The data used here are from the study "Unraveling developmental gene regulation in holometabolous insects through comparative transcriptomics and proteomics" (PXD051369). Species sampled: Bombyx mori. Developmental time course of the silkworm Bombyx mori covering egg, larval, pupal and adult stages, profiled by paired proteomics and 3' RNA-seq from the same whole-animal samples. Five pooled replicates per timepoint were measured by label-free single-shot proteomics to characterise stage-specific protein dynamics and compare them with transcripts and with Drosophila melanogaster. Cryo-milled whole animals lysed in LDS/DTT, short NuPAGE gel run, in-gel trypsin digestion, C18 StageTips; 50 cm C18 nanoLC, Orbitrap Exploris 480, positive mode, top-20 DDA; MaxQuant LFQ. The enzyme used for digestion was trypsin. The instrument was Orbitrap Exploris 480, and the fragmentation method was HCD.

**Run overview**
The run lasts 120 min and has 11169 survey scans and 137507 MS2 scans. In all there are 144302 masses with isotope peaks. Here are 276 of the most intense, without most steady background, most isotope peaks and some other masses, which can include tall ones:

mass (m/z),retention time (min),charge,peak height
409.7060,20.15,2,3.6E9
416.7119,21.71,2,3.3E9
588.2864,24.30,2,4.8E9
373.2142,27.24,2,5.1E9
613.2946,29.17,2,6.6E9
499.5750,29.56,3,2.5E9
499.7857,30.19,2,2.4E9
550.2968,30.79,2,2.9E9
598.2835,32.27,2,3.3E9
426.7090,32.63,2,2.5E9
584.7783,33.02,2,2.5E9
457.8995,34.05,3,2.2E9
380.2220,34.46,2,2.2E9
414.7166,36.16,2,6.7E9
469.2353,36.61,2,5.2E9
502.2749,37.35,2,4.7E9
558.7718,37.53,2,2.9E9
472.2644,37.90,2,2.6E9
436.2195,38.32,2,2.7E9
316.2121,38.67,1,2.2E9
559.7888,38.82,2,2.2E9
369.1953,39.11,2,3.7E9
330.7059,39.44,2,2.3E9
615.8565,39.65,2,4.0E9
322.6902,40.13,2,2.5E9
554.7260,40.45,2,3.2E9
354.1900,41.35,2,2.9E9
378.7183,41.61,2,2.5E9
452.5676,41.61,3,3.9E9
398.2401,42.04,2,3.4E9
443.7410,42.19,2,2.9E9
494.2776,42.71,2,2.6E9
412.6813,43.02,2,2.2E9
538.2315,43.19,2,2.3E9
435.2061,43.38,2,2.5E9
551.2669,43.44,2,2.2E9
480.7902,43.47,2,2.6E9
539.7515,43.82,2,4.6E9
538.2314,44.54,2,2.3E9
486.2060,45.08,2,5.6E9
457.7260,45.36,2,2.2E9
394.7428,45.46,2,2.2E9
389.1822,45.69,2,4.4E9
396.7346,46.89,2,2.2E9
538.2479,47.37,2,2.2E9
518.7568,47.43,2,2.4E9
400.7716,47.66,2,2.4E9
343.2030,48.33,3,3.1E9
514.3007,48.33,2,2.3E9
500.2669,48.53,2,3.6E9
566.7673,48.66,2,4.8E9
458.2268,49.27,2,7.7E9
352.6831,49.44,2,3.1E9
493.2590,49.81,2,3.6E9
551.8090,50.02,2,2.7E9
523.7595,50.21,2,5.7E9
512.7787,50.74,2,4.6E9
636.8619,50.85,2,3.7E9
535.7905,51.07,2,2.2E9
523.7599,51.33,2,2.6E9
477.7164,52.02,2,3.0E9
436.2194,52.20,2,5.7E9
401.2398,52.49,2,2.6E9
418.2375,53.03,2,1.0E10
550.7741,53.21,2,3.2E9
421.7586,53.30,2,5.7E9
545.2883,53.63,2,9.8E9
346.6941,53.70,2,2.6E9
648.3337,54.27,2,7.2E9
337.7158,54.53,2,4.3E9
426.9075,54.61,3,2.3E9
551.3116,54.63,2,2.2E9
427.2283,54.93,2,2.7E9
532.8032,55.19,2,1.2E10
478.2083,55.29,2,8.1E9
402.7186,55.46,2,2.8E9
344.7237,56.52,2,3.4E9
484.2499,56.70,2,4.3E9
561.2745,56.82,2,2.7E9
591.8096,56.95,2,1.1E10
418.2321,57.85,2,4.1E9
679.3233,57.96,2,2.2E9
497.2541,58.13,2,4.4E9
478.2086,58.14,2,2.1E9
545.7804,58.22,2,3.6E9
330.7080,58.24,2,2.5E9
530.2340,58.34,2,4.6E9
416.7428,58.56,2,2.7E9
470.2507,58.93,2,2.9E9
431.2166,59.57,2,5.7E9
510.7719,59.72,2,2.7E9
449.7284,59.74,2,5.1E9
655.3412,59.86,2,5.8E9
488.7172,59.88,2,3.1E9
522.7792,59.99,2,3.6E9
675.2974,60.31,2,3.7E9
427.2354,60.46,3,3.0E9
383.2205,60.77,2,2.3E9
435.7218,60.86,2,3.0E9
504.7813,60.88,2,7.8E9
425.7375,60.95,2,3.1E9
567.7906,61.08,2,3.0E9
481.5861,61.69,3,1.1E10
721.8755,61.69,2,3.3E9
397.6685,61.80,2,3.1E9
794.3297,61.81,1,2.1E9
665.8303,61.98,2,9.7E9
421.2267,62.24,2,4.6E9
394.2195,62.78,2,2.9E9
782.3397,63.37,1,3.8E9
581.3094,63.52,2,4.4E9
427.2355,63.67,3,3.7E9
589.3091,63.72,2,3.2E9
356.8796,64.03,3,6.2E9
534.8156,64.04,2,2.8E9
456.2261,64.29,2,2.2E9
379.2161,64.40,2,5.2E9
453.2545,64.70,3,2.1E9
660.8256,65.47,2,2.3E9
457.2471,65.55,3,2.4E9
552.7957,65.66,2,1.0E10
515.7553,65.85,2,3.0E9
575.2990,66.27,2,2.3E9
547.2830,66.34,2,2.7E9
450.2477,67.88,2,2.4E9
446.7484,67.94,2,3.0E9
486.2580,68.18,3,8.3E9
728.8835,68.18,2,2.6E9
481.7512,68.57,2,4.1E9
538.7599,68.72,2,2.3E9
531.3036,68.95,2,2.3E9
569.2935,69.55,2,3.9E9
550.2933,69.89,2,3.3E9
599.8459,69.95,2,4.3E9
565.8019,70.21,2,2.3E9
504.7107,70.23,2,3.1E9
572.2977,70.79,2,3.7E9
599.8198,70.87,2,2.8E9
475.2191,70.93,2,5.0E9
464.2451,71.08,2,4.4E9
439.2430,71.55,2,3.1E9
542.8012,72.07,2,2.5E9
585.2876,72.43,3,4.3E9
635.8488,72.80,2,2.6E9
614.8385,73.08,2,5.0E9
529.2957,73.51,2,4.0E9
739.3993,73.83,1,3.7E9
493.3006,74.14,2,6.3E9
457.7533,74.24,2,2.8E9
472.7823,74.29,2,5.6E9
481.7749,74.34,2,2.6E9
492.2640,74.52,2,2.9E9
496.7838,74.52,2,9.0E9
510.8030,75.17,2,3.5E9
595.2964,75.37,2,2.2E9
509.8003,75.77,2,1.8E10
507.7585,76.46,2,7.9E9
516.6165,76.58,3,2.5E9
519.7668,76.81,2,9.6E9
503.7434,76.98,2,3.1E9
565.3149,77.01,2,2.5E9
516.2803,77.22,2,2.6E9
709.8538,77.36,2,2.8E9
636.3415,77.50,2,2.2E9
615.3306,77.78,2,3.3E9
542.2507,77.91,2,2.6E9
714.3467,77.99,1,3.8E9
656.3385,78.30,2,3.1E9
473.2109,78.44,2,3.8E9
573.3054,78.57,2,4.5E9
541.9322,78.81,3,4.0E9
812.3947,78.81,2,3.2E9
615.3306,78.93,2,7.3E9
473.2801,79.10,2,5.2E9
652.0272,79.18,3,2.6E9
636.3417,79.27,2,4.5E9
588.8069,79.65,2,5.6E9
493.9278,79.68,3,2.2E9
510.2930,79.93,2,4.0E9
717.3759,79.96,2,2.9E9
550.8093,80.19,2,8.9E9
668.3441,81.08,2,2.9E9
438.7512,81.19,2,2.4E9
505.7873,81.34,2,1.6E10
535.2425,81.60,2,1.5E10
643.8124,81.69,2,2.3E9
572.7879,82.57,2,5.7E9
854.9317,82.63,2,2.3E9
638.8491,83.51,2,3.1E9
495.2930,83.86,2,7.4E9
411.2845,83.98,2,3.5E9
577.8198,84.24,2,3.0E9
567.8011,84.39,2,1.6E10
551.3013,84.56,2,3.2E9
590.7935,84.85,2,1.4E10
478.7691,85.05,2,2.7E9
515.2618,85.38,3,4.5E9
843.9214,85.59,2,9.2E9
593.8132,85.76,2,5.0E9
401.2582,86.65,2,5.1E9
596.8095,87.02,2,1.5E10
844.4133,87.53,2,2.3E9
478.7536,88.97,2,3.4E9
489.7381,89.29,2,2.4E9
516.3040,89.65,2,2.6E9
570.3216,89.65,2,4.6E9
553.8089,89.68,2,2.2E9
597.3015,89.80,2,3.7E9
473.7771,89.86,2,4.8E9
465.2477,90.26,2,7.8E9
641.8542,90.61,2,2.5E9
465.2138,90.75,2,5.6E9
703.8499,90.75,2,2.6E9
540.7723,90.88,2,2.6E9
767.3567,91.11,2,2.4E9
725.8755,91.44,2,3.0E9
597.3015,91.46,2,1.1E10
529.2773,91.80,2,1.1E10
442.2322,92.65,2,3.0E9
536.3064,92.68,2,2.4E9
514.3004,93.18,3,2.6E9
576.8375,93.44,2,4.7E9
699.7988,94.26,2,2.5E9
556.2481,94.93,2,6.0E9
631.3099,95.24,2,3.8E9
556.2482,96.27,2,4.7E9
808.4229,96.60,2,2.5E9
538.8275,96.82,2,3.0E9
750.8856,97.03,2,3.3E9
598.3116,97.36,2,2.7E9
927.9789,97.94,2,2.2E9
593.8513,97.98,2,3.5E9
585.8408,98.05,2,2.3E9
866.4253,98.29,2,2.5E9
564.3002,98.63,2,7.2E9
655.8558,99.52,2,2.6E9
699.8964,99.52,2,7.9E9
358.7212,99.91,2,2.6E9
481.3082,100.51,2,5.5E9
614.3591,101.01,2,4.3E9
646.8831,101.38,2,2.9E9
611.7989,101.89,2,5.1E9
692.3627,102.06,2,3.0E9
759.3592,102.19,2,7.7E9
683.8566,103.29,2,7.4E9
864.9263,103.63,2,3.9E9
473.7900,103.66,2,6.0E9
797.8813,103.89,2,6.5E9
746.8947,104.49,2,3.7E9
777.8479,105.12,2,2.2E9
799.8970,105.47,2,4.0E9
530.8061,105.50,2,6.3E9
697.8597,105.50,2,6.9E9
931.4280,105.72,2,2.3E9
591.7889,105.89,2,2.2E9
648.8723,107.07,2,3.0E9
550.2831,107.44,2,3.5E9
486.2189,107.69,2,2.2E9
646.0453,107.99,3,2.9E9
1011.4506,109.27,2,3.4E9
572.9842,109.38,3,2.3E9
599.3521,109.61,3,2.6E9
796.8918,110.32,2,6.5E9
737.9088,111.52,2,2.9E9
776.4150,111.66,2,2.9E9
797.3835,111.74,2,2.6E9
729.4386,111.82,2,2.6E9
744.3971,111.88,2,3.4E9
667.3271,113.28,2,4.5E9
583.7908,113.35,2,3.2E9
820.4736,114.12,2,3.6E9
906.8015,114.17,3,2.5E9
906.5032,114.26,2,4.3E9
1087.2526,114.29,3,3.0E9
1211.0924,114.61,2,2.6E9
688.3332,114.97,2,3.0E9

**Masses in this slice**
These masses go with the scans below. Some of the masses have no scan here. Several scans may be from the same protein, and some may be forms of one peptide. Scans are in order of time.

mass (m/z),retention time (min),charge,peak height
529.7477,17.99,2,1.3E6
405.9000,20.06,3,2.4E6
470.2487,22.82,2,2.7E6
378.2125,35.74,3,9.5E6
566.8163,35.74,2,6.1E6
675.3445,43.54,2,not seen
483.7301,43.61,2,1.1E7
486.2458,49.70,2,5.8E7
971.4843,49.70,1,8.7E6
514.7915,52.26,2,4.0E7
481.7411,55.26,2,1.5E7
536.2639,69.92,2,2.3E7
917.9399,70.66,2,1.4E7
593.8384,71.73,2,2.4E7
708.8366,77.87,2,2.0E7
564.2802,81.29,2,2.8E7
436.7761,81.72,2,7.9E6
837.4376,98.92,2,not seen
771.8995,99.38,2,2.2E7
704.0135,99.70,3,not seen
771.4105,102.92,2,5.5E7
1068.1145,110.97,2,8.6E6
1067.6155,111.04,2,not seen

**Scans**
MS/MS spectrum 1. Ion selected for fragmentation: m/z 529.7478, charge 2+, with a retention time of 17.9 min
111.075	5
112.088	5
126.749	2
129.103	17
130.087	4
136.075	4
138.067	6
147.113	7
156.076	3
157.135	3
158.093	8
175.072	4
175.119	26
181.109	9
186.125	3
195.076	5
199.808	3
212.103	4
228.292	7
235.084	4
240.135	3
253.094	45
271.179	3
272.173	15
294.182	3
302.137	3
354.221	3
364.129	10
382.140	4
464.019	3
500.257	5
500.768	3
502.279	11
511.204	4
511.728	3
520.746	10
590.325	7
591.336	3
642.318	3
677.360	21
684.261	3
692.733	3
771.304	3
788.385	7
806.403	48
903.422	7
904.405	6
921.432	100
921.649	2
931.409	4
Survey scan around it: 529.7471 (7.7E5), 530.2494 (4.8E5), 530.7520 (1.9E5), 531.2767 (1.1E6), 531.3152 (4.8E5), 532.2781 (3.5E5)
Labelled peaks: 175.119 y1; 590.325 y5; 677.360 y6; 806.403 y7; 921.432 y8; 253.094 b2; 382.140 b3; 684.261 b6; 158.093 y1-NH3; 271.179 y2-NH3; 788.385 y7-H2O; 903.422 y8-H2O; 904.405 y8-NH3; 364.129 b3-H2O; 520.746 p-H2O++; 175.072 SS internal; 112.088 R-NH3 immonium
Possible sequences: {"HDESSQSLR": "very high, 99%"}
From: Nesprin-1 (A0A8R2LZD3)

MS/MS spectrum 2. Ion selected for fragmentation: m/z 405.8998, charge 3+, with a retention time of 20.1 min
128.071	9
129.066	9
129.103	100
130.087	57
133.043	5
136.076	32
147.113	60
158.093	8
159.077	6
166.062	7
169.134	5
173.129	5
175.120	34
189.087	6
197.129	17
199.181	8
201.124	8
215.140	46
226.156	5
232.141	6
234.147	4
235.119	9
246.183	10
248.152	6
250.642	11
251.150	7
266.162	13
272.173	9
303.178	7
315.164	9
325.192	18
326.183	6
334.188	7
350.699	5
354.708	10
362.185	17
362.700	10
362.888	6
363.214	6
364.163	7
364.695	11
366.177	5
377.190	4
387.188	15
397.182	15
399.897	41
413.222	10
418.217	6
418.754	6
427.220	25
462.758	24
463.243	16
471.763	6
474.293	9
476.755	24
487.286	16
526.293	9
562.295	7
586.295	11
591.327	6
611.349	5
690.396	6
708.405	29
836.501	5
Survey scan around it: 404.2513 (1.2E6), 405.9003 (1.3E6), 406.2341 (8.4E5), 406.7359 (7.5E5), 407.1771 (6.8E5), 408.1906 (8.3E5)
Labelled peaks: 147.113 y1; 246.183 y2; 173.129 y3++; 474.293 y4; 611.349 y5; 708.405 y6; 354.708 y6++; 836.501 y7; 418.754 y7++; 487.286 y8++; 325.192 y8+++; 362.888 y9+++; 303.178 b5++; 129.103 y1-H2O; 130.087 y1-NH3; 690.396 y6-H2O; 362.185 b3-H2O; 362.700 b6-H2O++; 427.220 b7-H2O++; 476.755 b8-H2O++; 526.293 b9-H2O++; 215.140 a2; 399.897 p-H2O+++; 226.156 KP internal; 235.119 PH internal; 251.150 IH internal; 266.162 HK internal; 363.214 HKP internal; 364.163 PHE internal; 366.177 HEV internal
Possible sequences: {"EIHKPHEVVK": "very high, 99%"}
From: Nesprin-1 (A0A8R2LZD3)

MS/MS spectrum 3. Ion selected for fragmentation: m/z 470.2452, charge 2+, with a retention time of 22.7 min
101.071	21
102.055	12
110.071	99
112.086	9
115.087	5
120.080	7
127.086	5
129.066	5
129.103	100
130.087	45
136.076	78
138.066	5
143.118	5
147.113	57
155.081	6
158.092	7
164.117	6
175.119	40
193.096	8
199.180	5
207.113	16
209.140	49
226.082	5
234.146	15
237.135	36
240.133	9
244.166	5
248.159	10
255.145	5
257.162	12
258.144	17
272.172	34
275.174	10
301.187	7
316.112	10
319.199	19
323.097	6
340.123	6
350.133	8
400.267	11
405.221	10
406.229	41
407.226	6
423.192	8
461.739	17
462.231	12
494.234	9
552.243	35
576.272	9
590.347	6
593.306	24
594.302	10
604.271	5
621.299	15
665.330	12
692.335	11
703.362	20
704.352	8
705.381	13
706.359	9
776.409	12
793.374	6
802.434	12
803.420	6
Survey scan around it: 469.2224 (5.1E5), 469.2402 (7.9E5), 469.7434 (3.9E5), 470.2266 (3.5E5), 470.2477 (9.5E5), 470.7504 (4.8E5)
Labelled peaks: 147.113 y1; 275.174 y2; 703.362 y6; 802.434 y7; 237.135 b2; 423.192 b4; 552.243 b5; 665.330 b6; 793.374 b7; 129.103 y1-H2O; 130.087 y1-NH3; 257.162 y2-H2O; 258.144 y2-NH3; 209.140 a2; 461.739 p-NH3++; 316.112 ADE internal; 101.071 Q immonium; 102.055 E immonium; 110.071 H immonium
Possible sequences: {"HVADEIQK": "high, 90%"}
From: Nesprin-1 (A0A8R2LZD3)

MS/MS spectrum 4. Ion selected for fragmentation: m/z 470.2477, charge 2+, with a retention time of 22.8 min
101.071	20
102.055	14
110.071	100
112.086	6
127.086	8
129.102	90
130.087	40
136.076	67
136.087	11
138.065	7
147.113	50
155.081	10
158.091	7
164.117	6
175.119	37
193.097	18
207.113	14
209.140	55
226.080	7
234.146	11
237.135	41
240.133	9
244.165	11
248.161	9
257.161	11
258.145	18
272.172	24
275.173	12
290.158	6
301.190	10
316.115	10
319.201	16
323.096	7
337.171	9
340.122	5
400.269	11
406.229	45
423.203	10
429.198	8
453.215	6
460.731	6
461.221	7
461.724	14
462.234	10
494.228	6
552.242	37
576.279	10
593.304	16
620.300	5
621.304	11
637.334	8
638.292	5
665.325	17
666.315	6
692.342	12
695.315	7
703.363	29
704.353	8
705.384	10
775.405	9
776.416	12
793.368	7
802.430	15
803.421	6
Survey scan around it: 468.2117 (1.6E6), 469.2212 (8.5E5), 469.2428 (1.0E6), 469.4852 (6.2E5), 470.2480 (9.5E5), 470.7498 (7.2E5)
The same precursor as scan 3 and at about the same time. Recurring here: that scan's b2, b4, b5, b6, y1, y2, y6 and y7.
Labelled peaks: 147.113 y1; 275.173 y2; 703.363 y6; 802.430 y7; 237.135 b2; 423.203 b4; 552.242 b5; 665.325 b6; 129.102 y1-H2O; 130.087 y1-NH3; 257.161 y2-H2O; 258.145 y2-NH3; 290.158 b3-H2O; 209.140 a2; 637.334 a6; 316.115 ADE internal; 429.198 ADEI internal; 101.071 Q immonium; 102.055 E immonium; 110.071 H immonium
Possible sequences: {"HVADEIQK": "very high, 99%"}
From: Nesprin-1 (A0A8R2LZD3)

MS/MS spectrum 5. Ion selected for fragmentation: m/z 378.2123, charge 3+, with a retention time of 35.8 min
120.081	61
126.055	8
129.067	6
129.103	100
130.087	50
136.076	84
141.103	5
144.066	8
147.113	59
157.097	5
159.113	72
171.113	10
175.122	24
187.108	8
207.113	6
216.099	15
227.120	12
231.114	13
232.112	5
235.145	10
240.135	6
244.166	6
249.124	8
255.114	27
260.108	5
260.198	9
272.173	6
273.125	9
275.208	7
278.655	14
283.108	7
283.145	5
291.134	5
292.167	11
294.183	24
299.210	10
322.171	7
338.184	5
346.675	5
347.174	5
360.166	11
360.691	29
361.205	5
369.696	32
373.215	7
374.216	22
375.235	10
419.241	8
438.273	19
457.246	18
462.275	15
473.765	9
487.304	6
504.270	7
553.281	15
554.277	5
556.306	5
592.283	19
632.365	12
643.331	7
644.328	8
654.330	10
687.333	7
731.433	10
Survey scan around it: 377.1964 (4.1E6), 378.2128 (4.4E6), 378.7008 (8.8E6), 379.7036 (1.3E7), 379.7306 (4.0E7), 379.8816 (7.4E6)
Labelled peaks: 147.113 y1; 260.198 y2; 504.270 y4; 632.365 y5; 731.433 y6; 473.765 y8++; 187.108 b2; 129.103 y1-H2O; 130.087 y1-NH3; 159.113 a2
Possible sequences: {"SVTNVKDEIK": "very high, 99%"}
From: Nesprin-1 (A0A8R2LZD3)

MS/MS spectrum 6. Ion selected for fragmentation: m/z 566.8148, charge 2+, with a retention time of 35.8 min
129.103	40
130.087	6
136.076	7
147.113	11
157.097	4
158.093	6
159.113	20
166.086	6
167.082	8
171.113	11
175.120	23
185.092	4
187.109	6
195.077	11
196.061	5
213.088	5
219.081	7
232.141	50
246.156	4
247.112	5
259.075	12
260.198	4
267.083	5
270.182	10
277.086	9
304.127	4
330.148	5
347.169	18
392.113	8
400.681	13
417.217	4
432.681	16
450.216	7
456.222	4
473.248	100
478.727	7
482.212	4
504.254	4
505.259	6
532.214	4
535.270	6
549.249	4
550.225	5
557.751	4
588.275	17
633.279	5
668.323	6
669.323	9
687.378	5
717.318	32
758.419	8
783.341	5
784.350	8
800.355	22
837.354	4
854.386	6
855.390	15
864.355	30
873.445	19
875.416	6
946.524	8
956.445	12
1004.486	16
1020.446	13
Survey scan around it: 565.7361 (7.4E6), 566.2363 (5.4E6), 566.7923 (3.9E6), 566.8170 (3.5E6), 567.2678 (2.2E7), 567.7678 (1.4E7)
Same neutral mass as scan 5, at another charge and at about the same time. Shared peaks include that scan's b2, y1 and y2.
Labelled peaks: 147.113 y1; 260.198 y2; 946.524 y8; 187.109 b2; 129.103 y1-H2O; 130.087 y1-NH3; 159.113 a2
Possible sequences: {"SVTNVKDEIK": "high, 90%"}
From: Nesprin-1 (A0A8R2LZD3)
Likely interfering peptide: LGVM[Oxidation]EDPSNR, 2+, precursor 567.27. Ions: 171.113 b2; 175.120 y1; 270.182 b3; 417.217 b4; 473.248 y4; 588.275 y5; 717.318 y6; 864.355 y7; 1020.446 y9

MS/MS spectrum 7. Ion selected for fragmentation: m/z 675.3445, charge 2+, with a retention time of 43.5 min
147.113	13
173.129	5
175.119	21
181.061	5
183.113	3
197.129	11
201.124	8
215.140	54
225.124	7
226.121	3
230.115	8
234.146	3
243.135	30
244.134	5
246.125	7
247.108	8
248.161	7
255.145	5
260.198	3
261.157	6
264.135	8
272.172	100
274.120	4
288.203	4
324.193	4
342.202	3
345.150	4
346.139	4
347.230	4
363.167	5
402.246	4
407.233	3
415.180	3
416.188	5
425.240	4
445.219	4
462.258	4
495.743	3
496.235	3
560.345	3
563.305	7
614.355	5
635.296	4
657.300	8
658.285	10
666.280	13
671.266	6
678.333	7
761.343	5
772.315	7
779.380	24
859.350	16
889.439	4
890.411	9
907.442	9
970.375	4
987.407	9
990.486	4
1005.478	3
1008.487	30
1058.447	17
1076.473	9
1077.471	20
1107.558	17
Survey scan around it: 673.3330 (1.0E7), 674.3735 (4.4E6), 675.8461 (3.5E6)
Labelled peaks: 147.113 y1; 248.161 y2; 347.230 y3; 462.258 y4; 563.305 y5; 678.333 y6; 779.380 y7; 907.442 y8; 1008.487 y9; 1107.558 y10; 243.135 b2; 342.202 b3; 890.411 y8-NH3; 445.219 y8-H2O++; 495.743 y9-H2O++; 496.235 y9-NH3++; 225.124 b2-H2O; 324.193 b3-H2O; 425.240 b4-H2O; 215.140 a2
Possible sequences: {"EIVTQTDTDVTK": "very high, 99%"}
From: Nesprin-1 (A0A8R2LZD3)

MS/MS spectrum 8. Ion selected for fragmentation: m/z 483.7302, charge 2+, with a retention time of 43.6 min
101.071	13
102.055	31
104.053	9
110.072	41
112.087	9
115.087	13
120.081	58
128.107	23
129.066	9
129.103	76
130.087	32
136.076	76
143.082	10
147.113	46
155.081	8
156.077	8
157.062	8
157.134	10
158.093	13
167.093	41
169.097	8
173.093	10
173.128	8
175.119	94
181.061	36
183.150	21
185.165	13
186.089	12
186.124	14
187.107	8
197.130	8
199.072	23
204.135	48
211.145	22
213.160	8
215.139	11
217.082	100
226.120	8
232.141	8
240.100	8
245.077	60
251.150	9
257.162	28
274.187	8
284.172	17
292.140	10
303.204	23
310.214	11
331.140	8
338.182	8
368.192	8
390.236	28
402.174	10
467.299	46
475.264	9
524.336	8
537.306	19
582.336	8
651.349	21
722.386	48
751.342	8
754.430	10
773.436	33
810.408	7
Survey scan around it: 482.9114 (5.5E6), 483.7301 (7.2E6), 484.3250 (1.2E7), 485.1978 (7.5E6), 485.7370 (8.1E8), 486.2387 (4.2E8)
Labelled peaks: 147.113 y1; 204.135 y2; 303.204 y3; 390.236 y4; 537.306 y5; 651.349 y6; 722.386 y7; 245.077 b2; 129.103 y1-H2O; 130.087 y1-NH3; 186.124 y2-H2O; 187.107 y2-NH3; 217.082 a2; 102.055 E immonium; 120.081 F immonium
Possible sequences: {"DEANFSVGK": "very high, 99%"}
From: Nesprin-1 (A0A8R2LZD3)

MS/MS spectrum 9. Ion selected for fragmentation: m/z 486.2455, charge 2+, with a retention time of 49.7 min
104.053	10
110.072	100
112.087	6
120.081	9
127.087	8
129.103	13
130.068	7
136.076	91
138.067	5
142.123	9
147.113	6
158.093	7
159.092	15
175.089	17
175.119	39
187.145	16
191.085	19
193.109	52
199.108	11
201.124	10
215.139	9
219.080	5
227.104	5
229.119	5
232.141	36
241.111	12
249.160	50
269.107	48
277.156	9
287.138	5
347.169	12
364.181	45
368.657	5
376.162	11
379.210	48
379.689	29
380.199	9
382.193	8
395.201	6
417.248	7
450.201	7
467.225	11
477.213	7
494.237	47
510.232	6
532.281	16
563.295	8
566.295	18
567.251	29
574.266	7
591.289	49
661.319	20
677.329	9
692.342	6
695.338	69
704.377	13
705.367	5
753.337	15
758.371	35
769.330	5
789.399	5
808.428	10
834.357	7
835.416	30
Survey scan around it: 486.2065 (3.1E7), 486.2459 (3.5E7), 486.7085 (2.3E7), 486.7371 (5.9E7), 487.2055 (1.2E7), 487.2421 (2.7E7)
Labelled peaks: 175.119 y1; 467.225 y3; 566.295 y4; 695.338 y5; 808.428 y6; 277.156 b2; 158.093 y1-NH3; 287.138 y2-NH3; 450.201 y3-NH3; 677.329 y5-H2O; 249.160 a2; 112.087 R-NH3 immonium; 136.076 Y immonium
Possible sequences: {"YIEVYER": "high, 90%"}
From: Nesprin-1 (A0A8R2LZD3)

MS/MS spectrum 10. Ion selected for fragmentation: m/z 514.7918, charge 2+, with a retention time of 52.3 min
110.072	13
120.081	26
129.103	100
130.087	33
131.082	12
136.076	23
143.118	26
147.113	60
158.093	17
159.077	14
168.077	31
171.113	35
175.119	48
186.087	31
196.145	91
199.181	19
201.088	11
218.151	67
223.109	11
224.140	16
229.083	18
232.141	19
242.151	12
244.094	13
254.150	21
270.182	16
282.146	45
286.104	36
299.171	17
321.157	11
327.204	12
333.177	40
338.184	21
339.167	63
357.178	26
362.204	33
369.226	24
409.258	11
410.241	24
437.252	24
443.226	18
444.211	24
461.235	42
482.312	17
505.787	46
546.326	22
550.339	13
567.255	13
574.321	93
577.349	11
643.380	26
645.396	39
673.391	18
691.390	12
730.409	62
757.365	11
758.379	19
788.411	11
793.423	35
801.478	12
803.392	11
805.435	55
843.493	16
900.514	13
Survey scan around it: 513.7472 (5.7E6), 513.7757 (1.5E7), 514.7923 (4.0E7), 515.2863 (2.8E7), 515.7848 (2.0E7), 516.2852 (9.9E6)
Labelled peaks: 147.113 y1; 218.151 y2; 333.177 y3; 461.235 y4; 574.321 y5; 673.391 y6; 730.409 y7; 843.493 y8; 900.514 y9; 186.087 b2; 299.171 b3; 129.103 y1-H2O; 130.087 y1-NH3; 443.226 y4-H2O; 444.211 y4-NH3; 168.077 b2-H2O; 282.146 b3-NH3; 338.184 b4-H2O; 339.167 b4-NH3; 437.252 b5-H2O; 550.339 b6-H2O; 793.423 b8-H2O; 158.093 a2; 505.787 p-H2O++; 143.118 GL-CO internal; 171.113 GL internal; 242.151 IQ internal; 244.094 QD internal; 270.182 LGV internal; 327.204 GLGV internal; 357.178 IQD internal
Possible sequences: {"QGLGVIQDAK": "very high, 99%"}
From: Nesprin-1 (A0A8R2LZD3)

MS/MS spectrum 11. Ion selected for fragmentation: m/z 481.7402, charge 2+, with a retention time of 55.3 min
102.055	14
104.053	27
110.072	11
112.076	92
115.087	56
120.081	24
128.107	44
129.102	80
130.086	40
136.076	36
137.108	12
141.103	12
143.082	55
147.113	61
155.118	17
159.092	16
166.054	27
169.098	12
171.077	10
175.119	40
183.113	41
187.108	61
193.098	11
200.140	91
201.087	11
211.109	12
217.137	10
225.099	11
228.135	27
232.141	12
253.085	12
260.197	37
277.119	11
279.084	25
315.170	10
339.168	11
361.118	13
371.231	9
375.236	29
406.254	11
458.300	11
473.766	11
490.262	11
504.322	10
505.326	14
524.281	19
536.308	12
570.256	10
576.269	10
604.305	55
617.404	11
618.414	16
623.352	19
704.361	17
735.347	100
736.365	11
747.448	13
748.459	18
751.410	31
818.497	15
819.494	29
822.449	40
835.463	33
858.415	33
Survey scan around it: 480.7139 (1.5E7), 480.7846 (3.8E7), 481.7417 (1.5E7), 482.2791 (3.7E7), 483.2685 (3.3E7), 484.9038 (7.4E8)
Labelled peaks: 175.119 y1; 375.236 y3; 490.262 y4; 604.305 y5; 735.347 y6; 228.135 b2; 211.109 b2-NH3; 200.140 a2; 361.118 MND internal; 104.053 M immonium
Possible sequences: {"NLMNDISR": "very high, 99%"}
From: Nesprin-1 (A0A8R2LZD3)
Likely interfering peptide: KGEIFELK, 2+, precursor 482.28. Ions: 147.113 y1; 260.197 y2; 315.170 b3; 536.308 y4; 704.361 b6; 835.463 y7

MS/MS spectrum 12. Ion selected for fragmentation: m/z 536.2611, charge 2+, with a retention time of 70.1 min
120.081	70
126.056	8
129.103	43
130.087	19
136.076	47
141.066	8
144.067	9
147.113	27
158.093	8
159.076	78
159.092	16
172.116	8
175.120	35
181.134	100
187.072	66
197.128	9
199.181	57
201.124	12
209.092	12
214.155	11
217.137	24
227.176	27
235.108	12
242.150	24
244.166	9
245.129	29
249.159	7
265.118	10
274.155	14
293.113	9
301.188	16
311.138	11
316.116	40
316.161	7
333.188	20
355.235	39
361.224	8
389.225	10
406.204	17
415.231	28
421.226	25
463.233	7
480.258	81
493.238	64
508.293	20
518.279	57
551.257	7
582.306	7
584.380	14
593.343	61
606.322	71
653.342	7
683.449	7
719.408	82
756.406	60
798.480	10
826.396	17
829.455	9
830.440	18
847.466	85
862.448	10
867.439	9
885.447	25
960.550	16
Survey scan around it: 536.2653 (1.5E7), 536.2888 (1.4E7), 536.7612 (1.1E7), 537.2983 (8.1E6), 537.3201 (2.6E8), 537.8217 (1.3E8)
Labelled peaks: 175.120 y1; 333.188 y3; 480.258 y4; 593.343 y5; 756.406 y6; 885.447 y7; 187.072 b2; 316.116 b3; 158.093 y1-NH3; 316.161 y3-NH3; 463.233 y4-NH3; 867.439 y7-H2O; 159.076 a2; 120.081 F immonium; 136.076 Y immonium
Possible sequences: {"DAEYIFASR": "very high, 99%"}
From: Nesprin-1 (A0A8R2LZD3)

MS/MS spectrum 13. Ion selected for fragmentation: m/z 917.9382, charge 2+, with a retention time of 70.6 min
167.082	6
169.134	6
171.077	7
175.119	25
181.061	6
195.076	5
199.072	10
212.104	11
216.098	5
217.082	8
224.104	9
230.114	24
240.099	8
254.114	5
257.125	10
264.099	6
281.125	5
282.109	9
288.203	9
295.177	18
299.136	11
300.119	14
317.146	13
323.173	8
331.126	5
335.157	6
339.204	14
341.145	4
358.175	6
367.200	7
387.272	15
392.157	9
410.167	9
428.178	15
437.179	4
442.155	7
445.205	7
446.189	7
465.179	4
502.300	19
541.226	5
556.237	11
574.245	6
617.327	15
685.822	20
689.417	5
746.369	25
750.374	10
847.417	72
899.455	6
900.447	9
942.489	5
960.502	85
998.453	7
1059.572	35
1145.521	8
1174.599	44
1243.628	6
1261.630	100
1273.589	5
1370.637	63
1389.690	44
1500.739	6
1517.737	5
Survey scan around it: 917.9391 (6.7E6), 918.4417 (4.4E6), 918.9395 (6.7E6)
Labelled peaks: 175.119 y1; 288.203 y2; 387.272 y3; 502.300 y4; 617.327 y5; 746.369 y6; 847.417 y7; 960.502 y8; 1059.572 y9; 1174.599 y10; 1261.630 y11; 1389.690 y12; 1517.737 y13; 217.082 b2; 446.189 b4; 574.245 b5; 942.489 y8-H2O; 1243.628 y11-H2O; 750.374 y13-H2O++; 199.072 b2-H2O; 300.119 b3-H2O; 428.178 b4-H2O; 556.237 b5-H2O; 212.104 TQ-H2O internal; 216.098 QS internal; 230.114 TQ internal; 257.125 QQ internal; 299.136 STQ-H2O internal; 317.146 STQ internal; 331.126 QSD internal; 358.175 TQQ internal; 445.205 STQQ internal
Possible sequences: {"ESTQQSDVLTEDDVIR": "very high, 99%"}
From: Nesprin-1 (A0A8R2LZD3)

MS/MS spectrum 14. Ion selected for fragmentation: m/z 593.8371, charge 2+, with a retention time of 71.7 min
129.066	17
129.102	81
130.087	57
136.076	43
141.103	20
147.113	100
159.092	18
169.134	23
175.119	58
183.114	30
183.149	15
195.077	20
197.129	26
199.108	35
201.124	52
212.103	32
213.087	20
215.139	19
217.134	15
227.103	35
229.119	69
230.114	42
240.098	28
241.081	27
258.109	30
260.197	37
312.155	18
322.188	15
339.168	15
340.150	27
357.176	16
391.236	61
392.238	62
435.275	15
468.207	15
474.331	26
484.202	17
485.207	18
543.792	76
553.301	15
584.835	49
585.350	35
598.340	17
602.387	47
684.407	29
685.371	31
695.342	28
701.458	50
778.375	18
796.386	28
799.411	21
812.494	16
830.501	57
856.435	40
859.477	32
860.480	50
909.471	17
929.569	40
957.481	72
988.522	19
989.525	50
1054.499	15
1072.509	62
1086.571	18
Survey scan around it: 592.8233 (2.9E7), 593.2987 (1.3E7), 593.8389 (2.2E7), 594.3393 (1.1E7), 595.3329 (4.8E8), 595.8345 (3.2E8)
Labelled peaks: 147.113 y1; 260.197 y2; 474.331 y4; 602.387 y5; 701.458 y6; 830.501 y7; 929.569 y8; 258.109 b2; 357.176 b3; 129.102 y1-H2O; 130.087 y1-NH3; 812.494 y7-H2O; 240.098 b2-H2O; 241.081 b2-NH3; 339.168 b3-H2O; 340.150 b3-NH3; 468.207 b4-H2O; 695.342 b6-H2O; 796.386 b7-H2O; 909.471 b8-H2O; 230.114 a2; 584.835 p-H2O++
Possible sequences: {"QEVEVQTLIK": "very high, 99%"}
From: Nesprin-1 (A0A8R2LZD3)
Likely interfering peptide: IDTGNSYLFR, 2+, precursor 593.30. Ions: 175.119 y1; 229.119 b2; 322.188 y2; 435.275 y3; 598.340 y4; 685.371 y5; 799.411 y6; 856.435 y7; 957.481 y8; 1072.509 y9

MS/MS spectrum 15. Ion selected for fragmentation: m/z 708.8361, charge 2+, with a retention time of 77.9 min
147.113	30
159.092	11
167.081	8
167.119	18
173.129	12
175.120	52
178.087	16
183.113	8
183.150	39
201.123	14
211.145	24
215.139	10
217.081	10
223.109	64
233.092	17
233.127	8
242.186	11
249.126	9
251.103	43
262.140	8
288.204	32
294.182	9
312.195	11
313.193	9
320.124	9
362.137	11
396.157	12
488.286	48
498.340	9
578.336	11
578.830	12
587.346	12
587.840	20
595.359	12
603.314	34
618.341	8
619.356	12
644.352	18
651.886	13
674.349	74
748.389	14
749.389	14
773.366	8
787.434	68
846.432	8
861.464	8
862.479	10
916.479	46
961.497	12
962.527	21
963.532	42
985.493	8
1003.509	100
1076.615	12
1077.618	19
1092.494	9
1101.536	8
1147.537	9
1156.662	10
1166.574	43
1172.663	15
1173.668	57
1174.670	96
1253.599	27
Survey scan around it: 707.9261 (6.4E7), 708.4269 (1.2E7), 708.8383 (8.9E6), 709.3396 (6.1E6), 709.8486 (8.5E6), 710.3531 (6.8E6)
Labelled peaks: 175.120 y1; 288.204 y2; 488.286 y4; 603.314 y5; 674.349 y6; 787.434 y7; 916.479 y8; 1003.509 y9; 1166.574 y10; 1253.599 y11; 251.103 b2; 985.493 y9-H2O; 233.092 b2-H2O; 396.157 b3-H2O; 223.109 a2; 217.081 SE internal
Possible sequences: {"YSYSELADAELR": "very high, 99%"}
From: Nesprin-1 (A0A8R2LZD3)

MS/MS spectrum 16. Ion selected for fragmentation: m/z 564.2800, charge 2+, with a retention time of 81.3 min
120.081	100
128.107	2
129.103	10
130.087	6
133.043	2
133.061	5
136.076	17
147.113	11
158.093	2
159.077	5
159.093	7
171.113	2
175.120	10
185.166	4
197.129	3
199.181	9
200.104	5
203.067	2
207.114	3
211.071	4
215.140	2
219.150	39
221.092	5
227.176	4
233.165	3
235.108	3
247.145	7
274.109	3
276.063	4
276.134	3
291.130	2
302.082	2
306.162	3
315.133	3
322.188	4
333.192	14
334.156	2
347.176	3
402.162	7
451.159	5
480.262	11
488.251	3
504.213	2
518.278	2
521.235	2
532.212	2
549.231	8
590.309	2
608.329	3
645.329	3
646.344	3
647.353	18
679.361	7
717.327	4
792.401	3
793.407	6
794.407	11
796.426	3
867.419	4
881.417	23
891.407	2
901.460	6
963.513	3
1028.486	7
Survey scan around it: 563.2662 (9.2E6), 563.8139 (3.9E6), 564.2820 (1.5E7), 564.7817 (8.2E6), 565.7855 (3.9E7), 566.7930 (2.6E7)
Labelled peaks: 147.113 y1; 333.192 y2; 480.262 y3; 679.361 y5; 881.417 y7; 1028.486 y8; 247.145 b2; 129.103 y1-H2O; 130.087 y1-NH3; 590.309 y4-H2O; 219.150 a2; 200.104 AQ internal; 203.067 SD internal; 207.114 FS-CO internal; 235.108 FS internal; 276.134 QF internal; 306.162 FW-CO internal; 315.133 DAQ internal; 334.156 FW internal; 402.162 SDAQ internal; 120.081 F immonium; 159.093 W immonium
Possible sequences: {"VFSDAQFWK": "very high, 98%"}
From: Nesprin-1 (A0A8R2LZD3)

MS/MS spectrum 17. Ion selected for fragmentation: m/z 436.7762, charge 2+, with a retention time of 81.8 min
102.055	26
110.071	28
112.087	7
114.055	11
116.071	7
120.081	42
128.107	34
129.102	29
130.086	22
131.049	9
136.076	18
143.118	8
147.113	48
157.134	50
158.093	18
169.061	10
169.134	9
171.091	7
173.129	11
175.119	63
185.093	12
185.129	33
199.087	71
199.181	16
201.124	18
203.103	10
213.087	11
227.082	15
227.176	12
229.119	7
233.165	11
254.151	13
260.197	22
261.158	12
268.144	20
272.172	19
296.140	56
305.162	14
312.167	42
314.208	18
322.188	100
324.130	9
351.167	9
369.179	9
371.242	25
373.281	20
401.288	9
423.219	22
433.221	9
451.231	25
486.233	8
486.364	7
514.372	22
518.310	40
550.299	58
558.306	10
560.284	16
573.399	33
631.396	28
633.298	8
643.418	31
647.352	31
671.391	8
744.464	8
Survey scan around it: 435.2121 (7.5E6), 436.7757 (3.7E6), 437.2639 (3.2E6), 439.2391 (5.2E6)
Labelled peaks: 147.113 y1; 260.197 y2; 373.281 y3; 486.364 y4; 573.399 y5; 129.102 y1-H2O; 130.086 y1-NH3; 169.061 b2-H2O; 369.179 b4-H2O; 102.055 a1
Possible sequences: {"EGISILIK": "high, 90%"}
From: Nesprin-1 (A0A8R2LZD3)

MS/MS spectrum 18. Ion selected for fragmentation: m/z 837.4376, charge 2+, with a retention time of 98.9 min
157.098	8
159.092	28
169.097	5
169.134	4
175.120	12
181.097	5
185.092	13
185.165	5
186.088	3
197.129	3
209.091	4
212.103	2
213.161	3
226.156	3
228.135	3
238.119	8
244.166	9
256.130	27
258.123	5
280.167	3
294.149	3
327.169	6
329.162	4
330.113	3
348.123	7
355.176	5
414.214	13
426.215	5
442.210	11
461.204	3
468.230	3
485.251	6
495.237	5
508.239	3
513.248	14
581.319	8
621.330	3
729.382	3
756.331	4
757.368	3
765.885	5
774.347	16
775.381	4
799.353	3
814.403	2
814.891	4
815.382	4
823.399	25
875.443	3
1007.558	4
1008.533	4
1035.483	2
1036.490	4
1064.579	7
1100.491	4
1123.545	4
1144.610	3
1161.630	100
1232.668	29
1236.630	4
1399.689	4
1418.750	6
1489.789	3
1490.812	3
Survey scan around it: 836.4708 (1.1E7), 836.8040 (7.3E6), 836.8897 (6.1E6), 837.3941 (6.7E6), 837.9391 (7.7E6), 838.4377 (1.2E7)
Labelled peaks: 175.120 y1; 1007.558 y9; 1064.579 y10; 1161.630 y11; 581.319 y11++; 1232.668 y12; 1418.750 y13; 1489.789 y14; 185.092 b2; 256.130 b3; 442.210 b4; 513.248 b5; 1144.610 y11-NH3; 238.119 b3-H2O; 495.237 b5-H2O; 157.098 a2; 228.135 a3; 414.214 a4; 485.251 a5; 169.097 PA internal; 185.165 IV-CO internal; 212.103 PGG internal; 213.161 IV internal; 258.123 AW internal; 329.162 AWA internal; 355.176 PAW internal; 426.215 PAWA internal; 159.092 W immonium
Possible sequences: {"SPAWAPGGLSYAEIVR": "high, 90%"}
From: Nesprin-1 (A0A8R2LZD3)

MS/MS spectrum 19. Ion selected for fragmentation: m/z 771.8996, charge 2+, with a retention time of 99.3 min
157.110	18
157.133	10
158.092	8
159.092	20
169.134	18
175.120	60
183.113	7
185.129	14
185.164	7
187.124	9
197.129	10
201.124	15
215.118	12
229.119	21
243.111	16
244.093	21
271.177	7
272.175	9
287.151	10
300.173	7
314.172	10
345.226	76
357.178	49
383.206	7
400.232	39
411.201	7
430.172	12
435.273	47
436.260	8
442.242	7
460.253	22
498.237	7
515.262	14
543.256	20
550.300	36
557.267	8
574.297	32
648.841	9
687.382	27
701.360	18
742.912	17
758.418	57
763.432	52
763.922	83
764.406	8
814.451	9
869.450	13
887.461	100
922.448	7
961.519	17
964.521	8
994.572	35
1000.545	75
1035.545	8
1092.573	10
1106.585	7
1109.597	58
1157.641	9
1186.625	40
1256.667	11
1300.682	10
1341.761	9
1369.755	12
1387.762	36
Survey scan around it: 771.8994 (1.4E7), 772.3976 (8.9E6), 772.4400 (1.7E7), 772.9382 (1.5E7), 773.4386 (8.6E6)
Labelled peaks: 175.120 y1; 345.226 y3; 460.253 y4; 574.297 y5; 687.382 y6; 758.418 y7; 887.461 y8; 1000.545 y9; 1186.625 y10; 229.119 b2; 357.178 b3; 543.256 b4; 157.110 y1-H2O; 158.092 y1-NH3; 271.177 y2-NH3; 442.242 y4-H2O; 557.267 y5-NH3; 869.450 y8-H2O; 648.841 y11-H2O++; 201.124 a2; 515.262 a4; 157.133 AI-CO internal; 185.129 AI internal; 244.093 DQ internal; 272.175 WL-CO internal; 300.173 WL internal; 314.172 LEA internal; 430.172 DQW internal; 159.092 W immonium
Possible sequences: {"LDQWLEAINN[Deamidated]GLR": "very high, 99%"}
From: Nesprin-1 (A0A8R2LZD3)

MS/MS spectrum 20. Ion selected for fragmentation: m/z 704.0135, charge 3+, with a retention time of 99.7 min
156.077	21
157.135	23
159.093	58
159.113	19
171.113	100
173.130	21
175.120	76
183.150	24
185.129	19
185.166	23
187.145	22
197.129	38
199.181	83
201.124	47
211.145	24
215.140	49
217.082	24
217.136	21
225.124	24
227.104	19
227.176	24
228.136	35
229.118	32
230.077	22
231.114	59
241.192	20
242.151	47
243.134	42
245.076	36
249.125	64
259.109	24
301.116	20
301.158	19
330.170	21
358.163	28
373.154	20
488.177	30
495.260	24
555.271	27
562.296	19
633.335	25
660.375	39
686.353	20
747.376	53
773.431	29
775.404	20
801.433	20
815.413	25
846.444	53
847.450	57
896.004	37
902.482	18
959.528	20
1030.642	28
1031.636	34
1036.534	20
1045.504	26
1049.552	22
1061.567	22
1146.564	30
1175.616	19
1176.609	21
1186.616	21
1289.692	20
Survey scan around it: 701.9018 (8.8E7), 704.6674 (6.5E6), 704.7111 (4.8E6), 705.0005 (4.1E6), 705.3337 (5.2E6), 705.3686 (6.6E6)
Labelled peaks: 175.120 y1; 555.271 y4; 815.413 y6; 1045.504 y8; 1146.564 y9; 227.176 b2; 199.181 a2
Possible sequences: {"IIDEITDYTTEFIHNER with an M+1 precursor": "moderate, 80%"}
From: Nesprin-1 (A0A8R2LZD3), if the peptide is right

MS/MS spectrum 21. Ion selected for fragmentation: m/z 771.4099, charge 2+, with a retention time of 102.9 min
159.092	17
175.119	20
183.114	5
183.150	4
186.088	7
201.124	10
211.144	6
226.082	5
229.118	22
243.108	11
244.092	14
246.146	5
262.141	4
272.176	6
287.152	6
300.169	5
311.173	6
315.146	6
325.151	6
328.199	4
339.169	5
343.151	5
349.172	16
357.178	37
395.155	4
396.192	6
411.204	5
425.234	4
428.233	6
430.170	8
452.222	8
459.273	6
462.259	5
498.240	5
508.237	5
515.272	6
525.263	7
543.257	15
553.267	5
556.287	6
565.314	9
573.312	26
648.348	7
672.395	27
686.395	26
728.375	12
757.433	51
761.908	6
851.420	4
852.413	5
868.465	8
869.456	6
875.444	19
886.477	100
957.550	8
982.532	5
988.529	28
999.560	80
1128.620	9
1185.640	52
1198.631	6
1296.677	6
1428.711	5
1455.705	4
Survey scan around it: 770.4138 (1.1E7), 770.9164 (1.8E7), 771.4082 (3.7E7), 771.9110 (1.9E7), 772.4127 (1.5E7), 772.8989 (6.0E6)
Against scan 19, the neutral mass is about 0.98 Da lighter. The peaks in common include scan 19's b2, b3, b4 and y1. Moved by the same mass: scan 19's y4 to 459.273, y5 to 573.312, y6 to 686.395, y7 to 757.433, y8 to 886.477.
Labelled peaks: 175.119 y1; 459.273 y4; 573.312 y5; 686.395 y6; 757.433 y7; 886.477 y8; 999.560 y9; 1185.640 y10; 229.118 b2; 357.178 b3; 543.257 b4; 328.199 y3-NH3; 556.287 y5-NH3; 868.465 y8-H2O; 869.456 y8-NH3; 982.532 y9-NH3; 1296.677 y11-NH3; 648.348 y11-H2O++; 339.169 b3-H2O; 201.124 a2; 244.092 DQ internal; 272.176 WL-CO internal; 287.152 QW-CO internal; 300.169 WL internal; 315.146 QW internal; 428.233 QWL internal; 430.170 DQW internal; 159.092 W immonium
Possible sequences: {"LDQWLEAINNGLR": "very high, 99%"}
From: Nesprin-1 (A0A8R2LZD3)

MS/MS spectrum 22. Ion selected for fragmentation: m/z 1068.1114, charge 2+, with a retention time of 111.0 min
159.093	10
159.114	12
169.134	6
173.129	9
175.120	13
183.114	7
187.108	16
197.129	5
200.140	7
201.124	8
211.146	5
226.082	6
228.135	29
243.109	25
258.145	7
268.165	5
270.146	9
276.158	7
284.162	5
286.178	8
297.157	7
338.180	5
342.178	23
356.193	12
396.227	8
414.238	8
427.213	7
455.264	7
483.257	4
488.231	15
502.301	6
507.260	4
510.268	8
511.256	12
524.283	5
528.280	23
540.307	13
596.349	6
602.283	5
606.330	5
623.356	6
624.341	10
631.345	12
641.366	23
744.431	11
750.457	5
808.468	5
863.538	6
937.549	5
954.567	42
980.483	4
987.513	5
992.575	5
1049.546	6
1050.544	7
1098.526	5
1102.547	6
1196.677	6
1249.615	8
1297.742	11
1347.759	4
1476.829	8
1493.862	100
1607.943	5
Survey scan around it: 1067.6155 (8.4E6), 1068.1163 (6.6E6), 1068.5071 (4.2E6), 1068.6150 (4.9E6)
Labelled peaks: 502.301 y4; 631.345 y5; 744.431 y6; 954.567 y8; 1297.742 y11; 1493.862 y13; 187.108 b2; 286.178 b3; 414.238 b4; 528.280 b5; 641.366 b6; 937.549 y8-NH3; 1476.829 y13-NH3; 268.165 b3-H2O; 396.227 b4-H2O; 510.268 b5-H2O; 511.256 b5-NH3; 623.356 b6-H2O; 624.341 b6-NH3; 1050.544 b10-NH3; 159.114 a2; 169.134 PV-CO internal; 173.129 VT-CO internal; 183.114 VT-H2O internal; 197.129 PV internal; 200.140 VQ-CO internal; 201.124 VT internal; 211.146 IP internal; 228.135 VQ internal; 243.109 QN internal; 342.178 VQN internal; 356.193 QNI internal; 455.264 VQNI internal; 540.307 PVTEL internal
Possible sequences: {"SVVQNIPVTELPIIEQNLK with an M+1 precursor": "very high, 99%"}
From: Nesprin-1 (A0A8R2LZD3)

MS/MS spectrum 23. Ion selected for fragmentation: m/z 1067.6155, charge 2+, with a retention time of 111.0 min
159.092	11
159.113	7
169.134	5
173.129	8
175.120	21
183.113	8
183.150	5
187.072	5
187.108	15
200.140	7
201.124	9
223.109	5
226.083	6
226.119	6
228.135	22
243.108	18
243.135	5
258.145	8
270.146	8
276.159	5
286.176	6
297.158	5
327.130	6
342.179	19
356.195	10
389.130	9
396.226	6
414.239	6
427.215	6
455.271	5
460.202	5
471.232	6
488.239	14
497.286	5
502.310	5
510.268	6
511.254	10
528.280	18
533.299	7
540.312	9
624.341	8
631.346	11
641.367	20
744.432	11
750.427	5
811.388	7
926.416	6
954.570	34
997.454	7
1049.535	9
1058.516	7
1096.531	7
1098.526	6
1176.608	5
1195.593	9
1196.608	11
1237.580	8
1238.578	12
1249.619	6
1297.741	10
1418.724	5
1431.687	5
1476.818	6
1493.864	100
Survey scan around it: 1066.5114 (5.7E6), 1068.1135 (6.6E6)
Labelled peaks: 502.310 y4; 631.346 y5; 744.432 y6; 954.570 y8; 1297.741 y11; 1493.864 y13; 187.108 b2; 286.176 b3; 414.239 b4; 528.280 b5; 641.367 b6; 1476.818 y13-NH3; 396.226 b4-H2O; 510.268 b5-H2O; 511.254 b5-NH3; 624.341 b6-NH3; 159.113 a2; 173.129 VT-CO internal; 183.113 VT-H2O internal; 200.140 VQ-CO internal; 201.124 VT internal; 228.135 VQ internal; 243.108 QN internal; 243.135 EL internal; 342.179 VQN internal; 356.195 QNI internal
Possible sequences: {"SVVQNIPVTELPIIEQNLK": "very high, 98%"}
From: Nesprin-1 (A0A8R2LZD3)

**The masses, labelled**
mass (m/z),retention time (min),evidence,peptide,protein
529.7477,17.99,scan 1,HDESSQSLR,Nesprin-1 (A0A8R2LZD3)
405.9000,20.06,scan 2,EIHKPHEVVK,Nesprin-1 (A0A8R2LZD3)
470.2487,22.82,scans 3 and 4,HVADEIQK,Nesprin-1 (A0A8R2LZD3)
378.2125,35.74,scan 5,SVTNVKDEIK,Nesprin-1 (A0A8R2LZD3)
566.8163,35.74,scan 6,SVTNVKDEIK,Nesprin-1 (A0A8R2LZD3)
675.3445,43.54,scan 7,EIVTQTDTDVTK,Nesprin-1 (A0A8R2LZD3)
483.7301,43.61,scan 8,DEANFSVGK,Nesprin-1 (A0A8R2LZD3)
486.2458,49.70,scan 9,YIEVYER,Nesprin-1 (A0A8R2LZD3)
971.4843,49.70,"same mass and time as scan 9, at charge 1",YIEVYER,Nesprin-1 (A0A8R2LZD3)
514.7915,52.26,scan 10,QGLGVIQDAK,Nesprin-1 (A0A8R2LZD3)
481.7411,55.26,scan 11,NLMNDISR,Nesprin-1 (A0A8R2LZD3)
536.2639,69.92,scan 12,DAEYIFASR,Nesprin-1 (A0A8R2LZD3)
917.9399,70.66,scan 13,ESTQQSDVLTEDDVIR,Nesprin-1 (A0A8R2LZD3)
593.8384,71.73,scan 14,QEVEVQTLIK,Nesprin-1 (A0A8R2LZD3)
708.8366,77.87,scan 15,YSYSELADAELR,Nesprin-1 (A0A8R2LZD3)
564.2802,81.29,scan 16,VFSDAQFWK,Nesprin-1 (A0A8R2LZD3)
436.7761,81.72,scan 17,EGISILIK,Nesprin-1 (A0A8R2LZD3)
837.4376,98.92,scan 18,SPAWAPGGLSYAEIVR,Nesprin-1 (A0A8R2LZD3)
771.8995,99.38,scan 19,LDQWLEAINN[Deamidated]GLR,Nesprin-1 (A0A8R2LZD3)
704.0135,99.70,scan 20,IIDEITDYTTEFIHNER with an M+1 precursor (uncertain),"Nesprin-1 (A0A8R2LZD3), if the peptide is right"
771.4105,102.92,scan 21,LDQWLEAINNGLR,Nesprin-1 (A0A8R2LZD3)
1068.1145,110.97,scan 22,SVVQNIPVTELPIIEQNLK with an M+1 precursor,Nesprin-1 (A0A8R2LZD3)
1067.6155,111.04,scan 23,SVVQNIPVTELPIIEQNLK,Nesprin-1 (A0A8R2LZD3)

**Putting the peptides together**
- Scans 1, 2, 3, 4, 5, 6, 7, 8, 9, 10, 11, 12, 13, 14, 15, 16, 17, 18, 19, 21, 22 and 23: 18 peptides of Nesprin-1 (A0A8R2LZD3). These scans cover residues 7968-7983, 8328-8335, 8747-8756, 9235-9254, 9585-9593, 10031-10042, 10130-10148, 10384-10393, 10833-10841, 11049-11057, 11404-11411, 11428-11437, 11455-11464, 11484-11519 and 11539-11547 of its 16957 residues. Scan 20 may belong here too.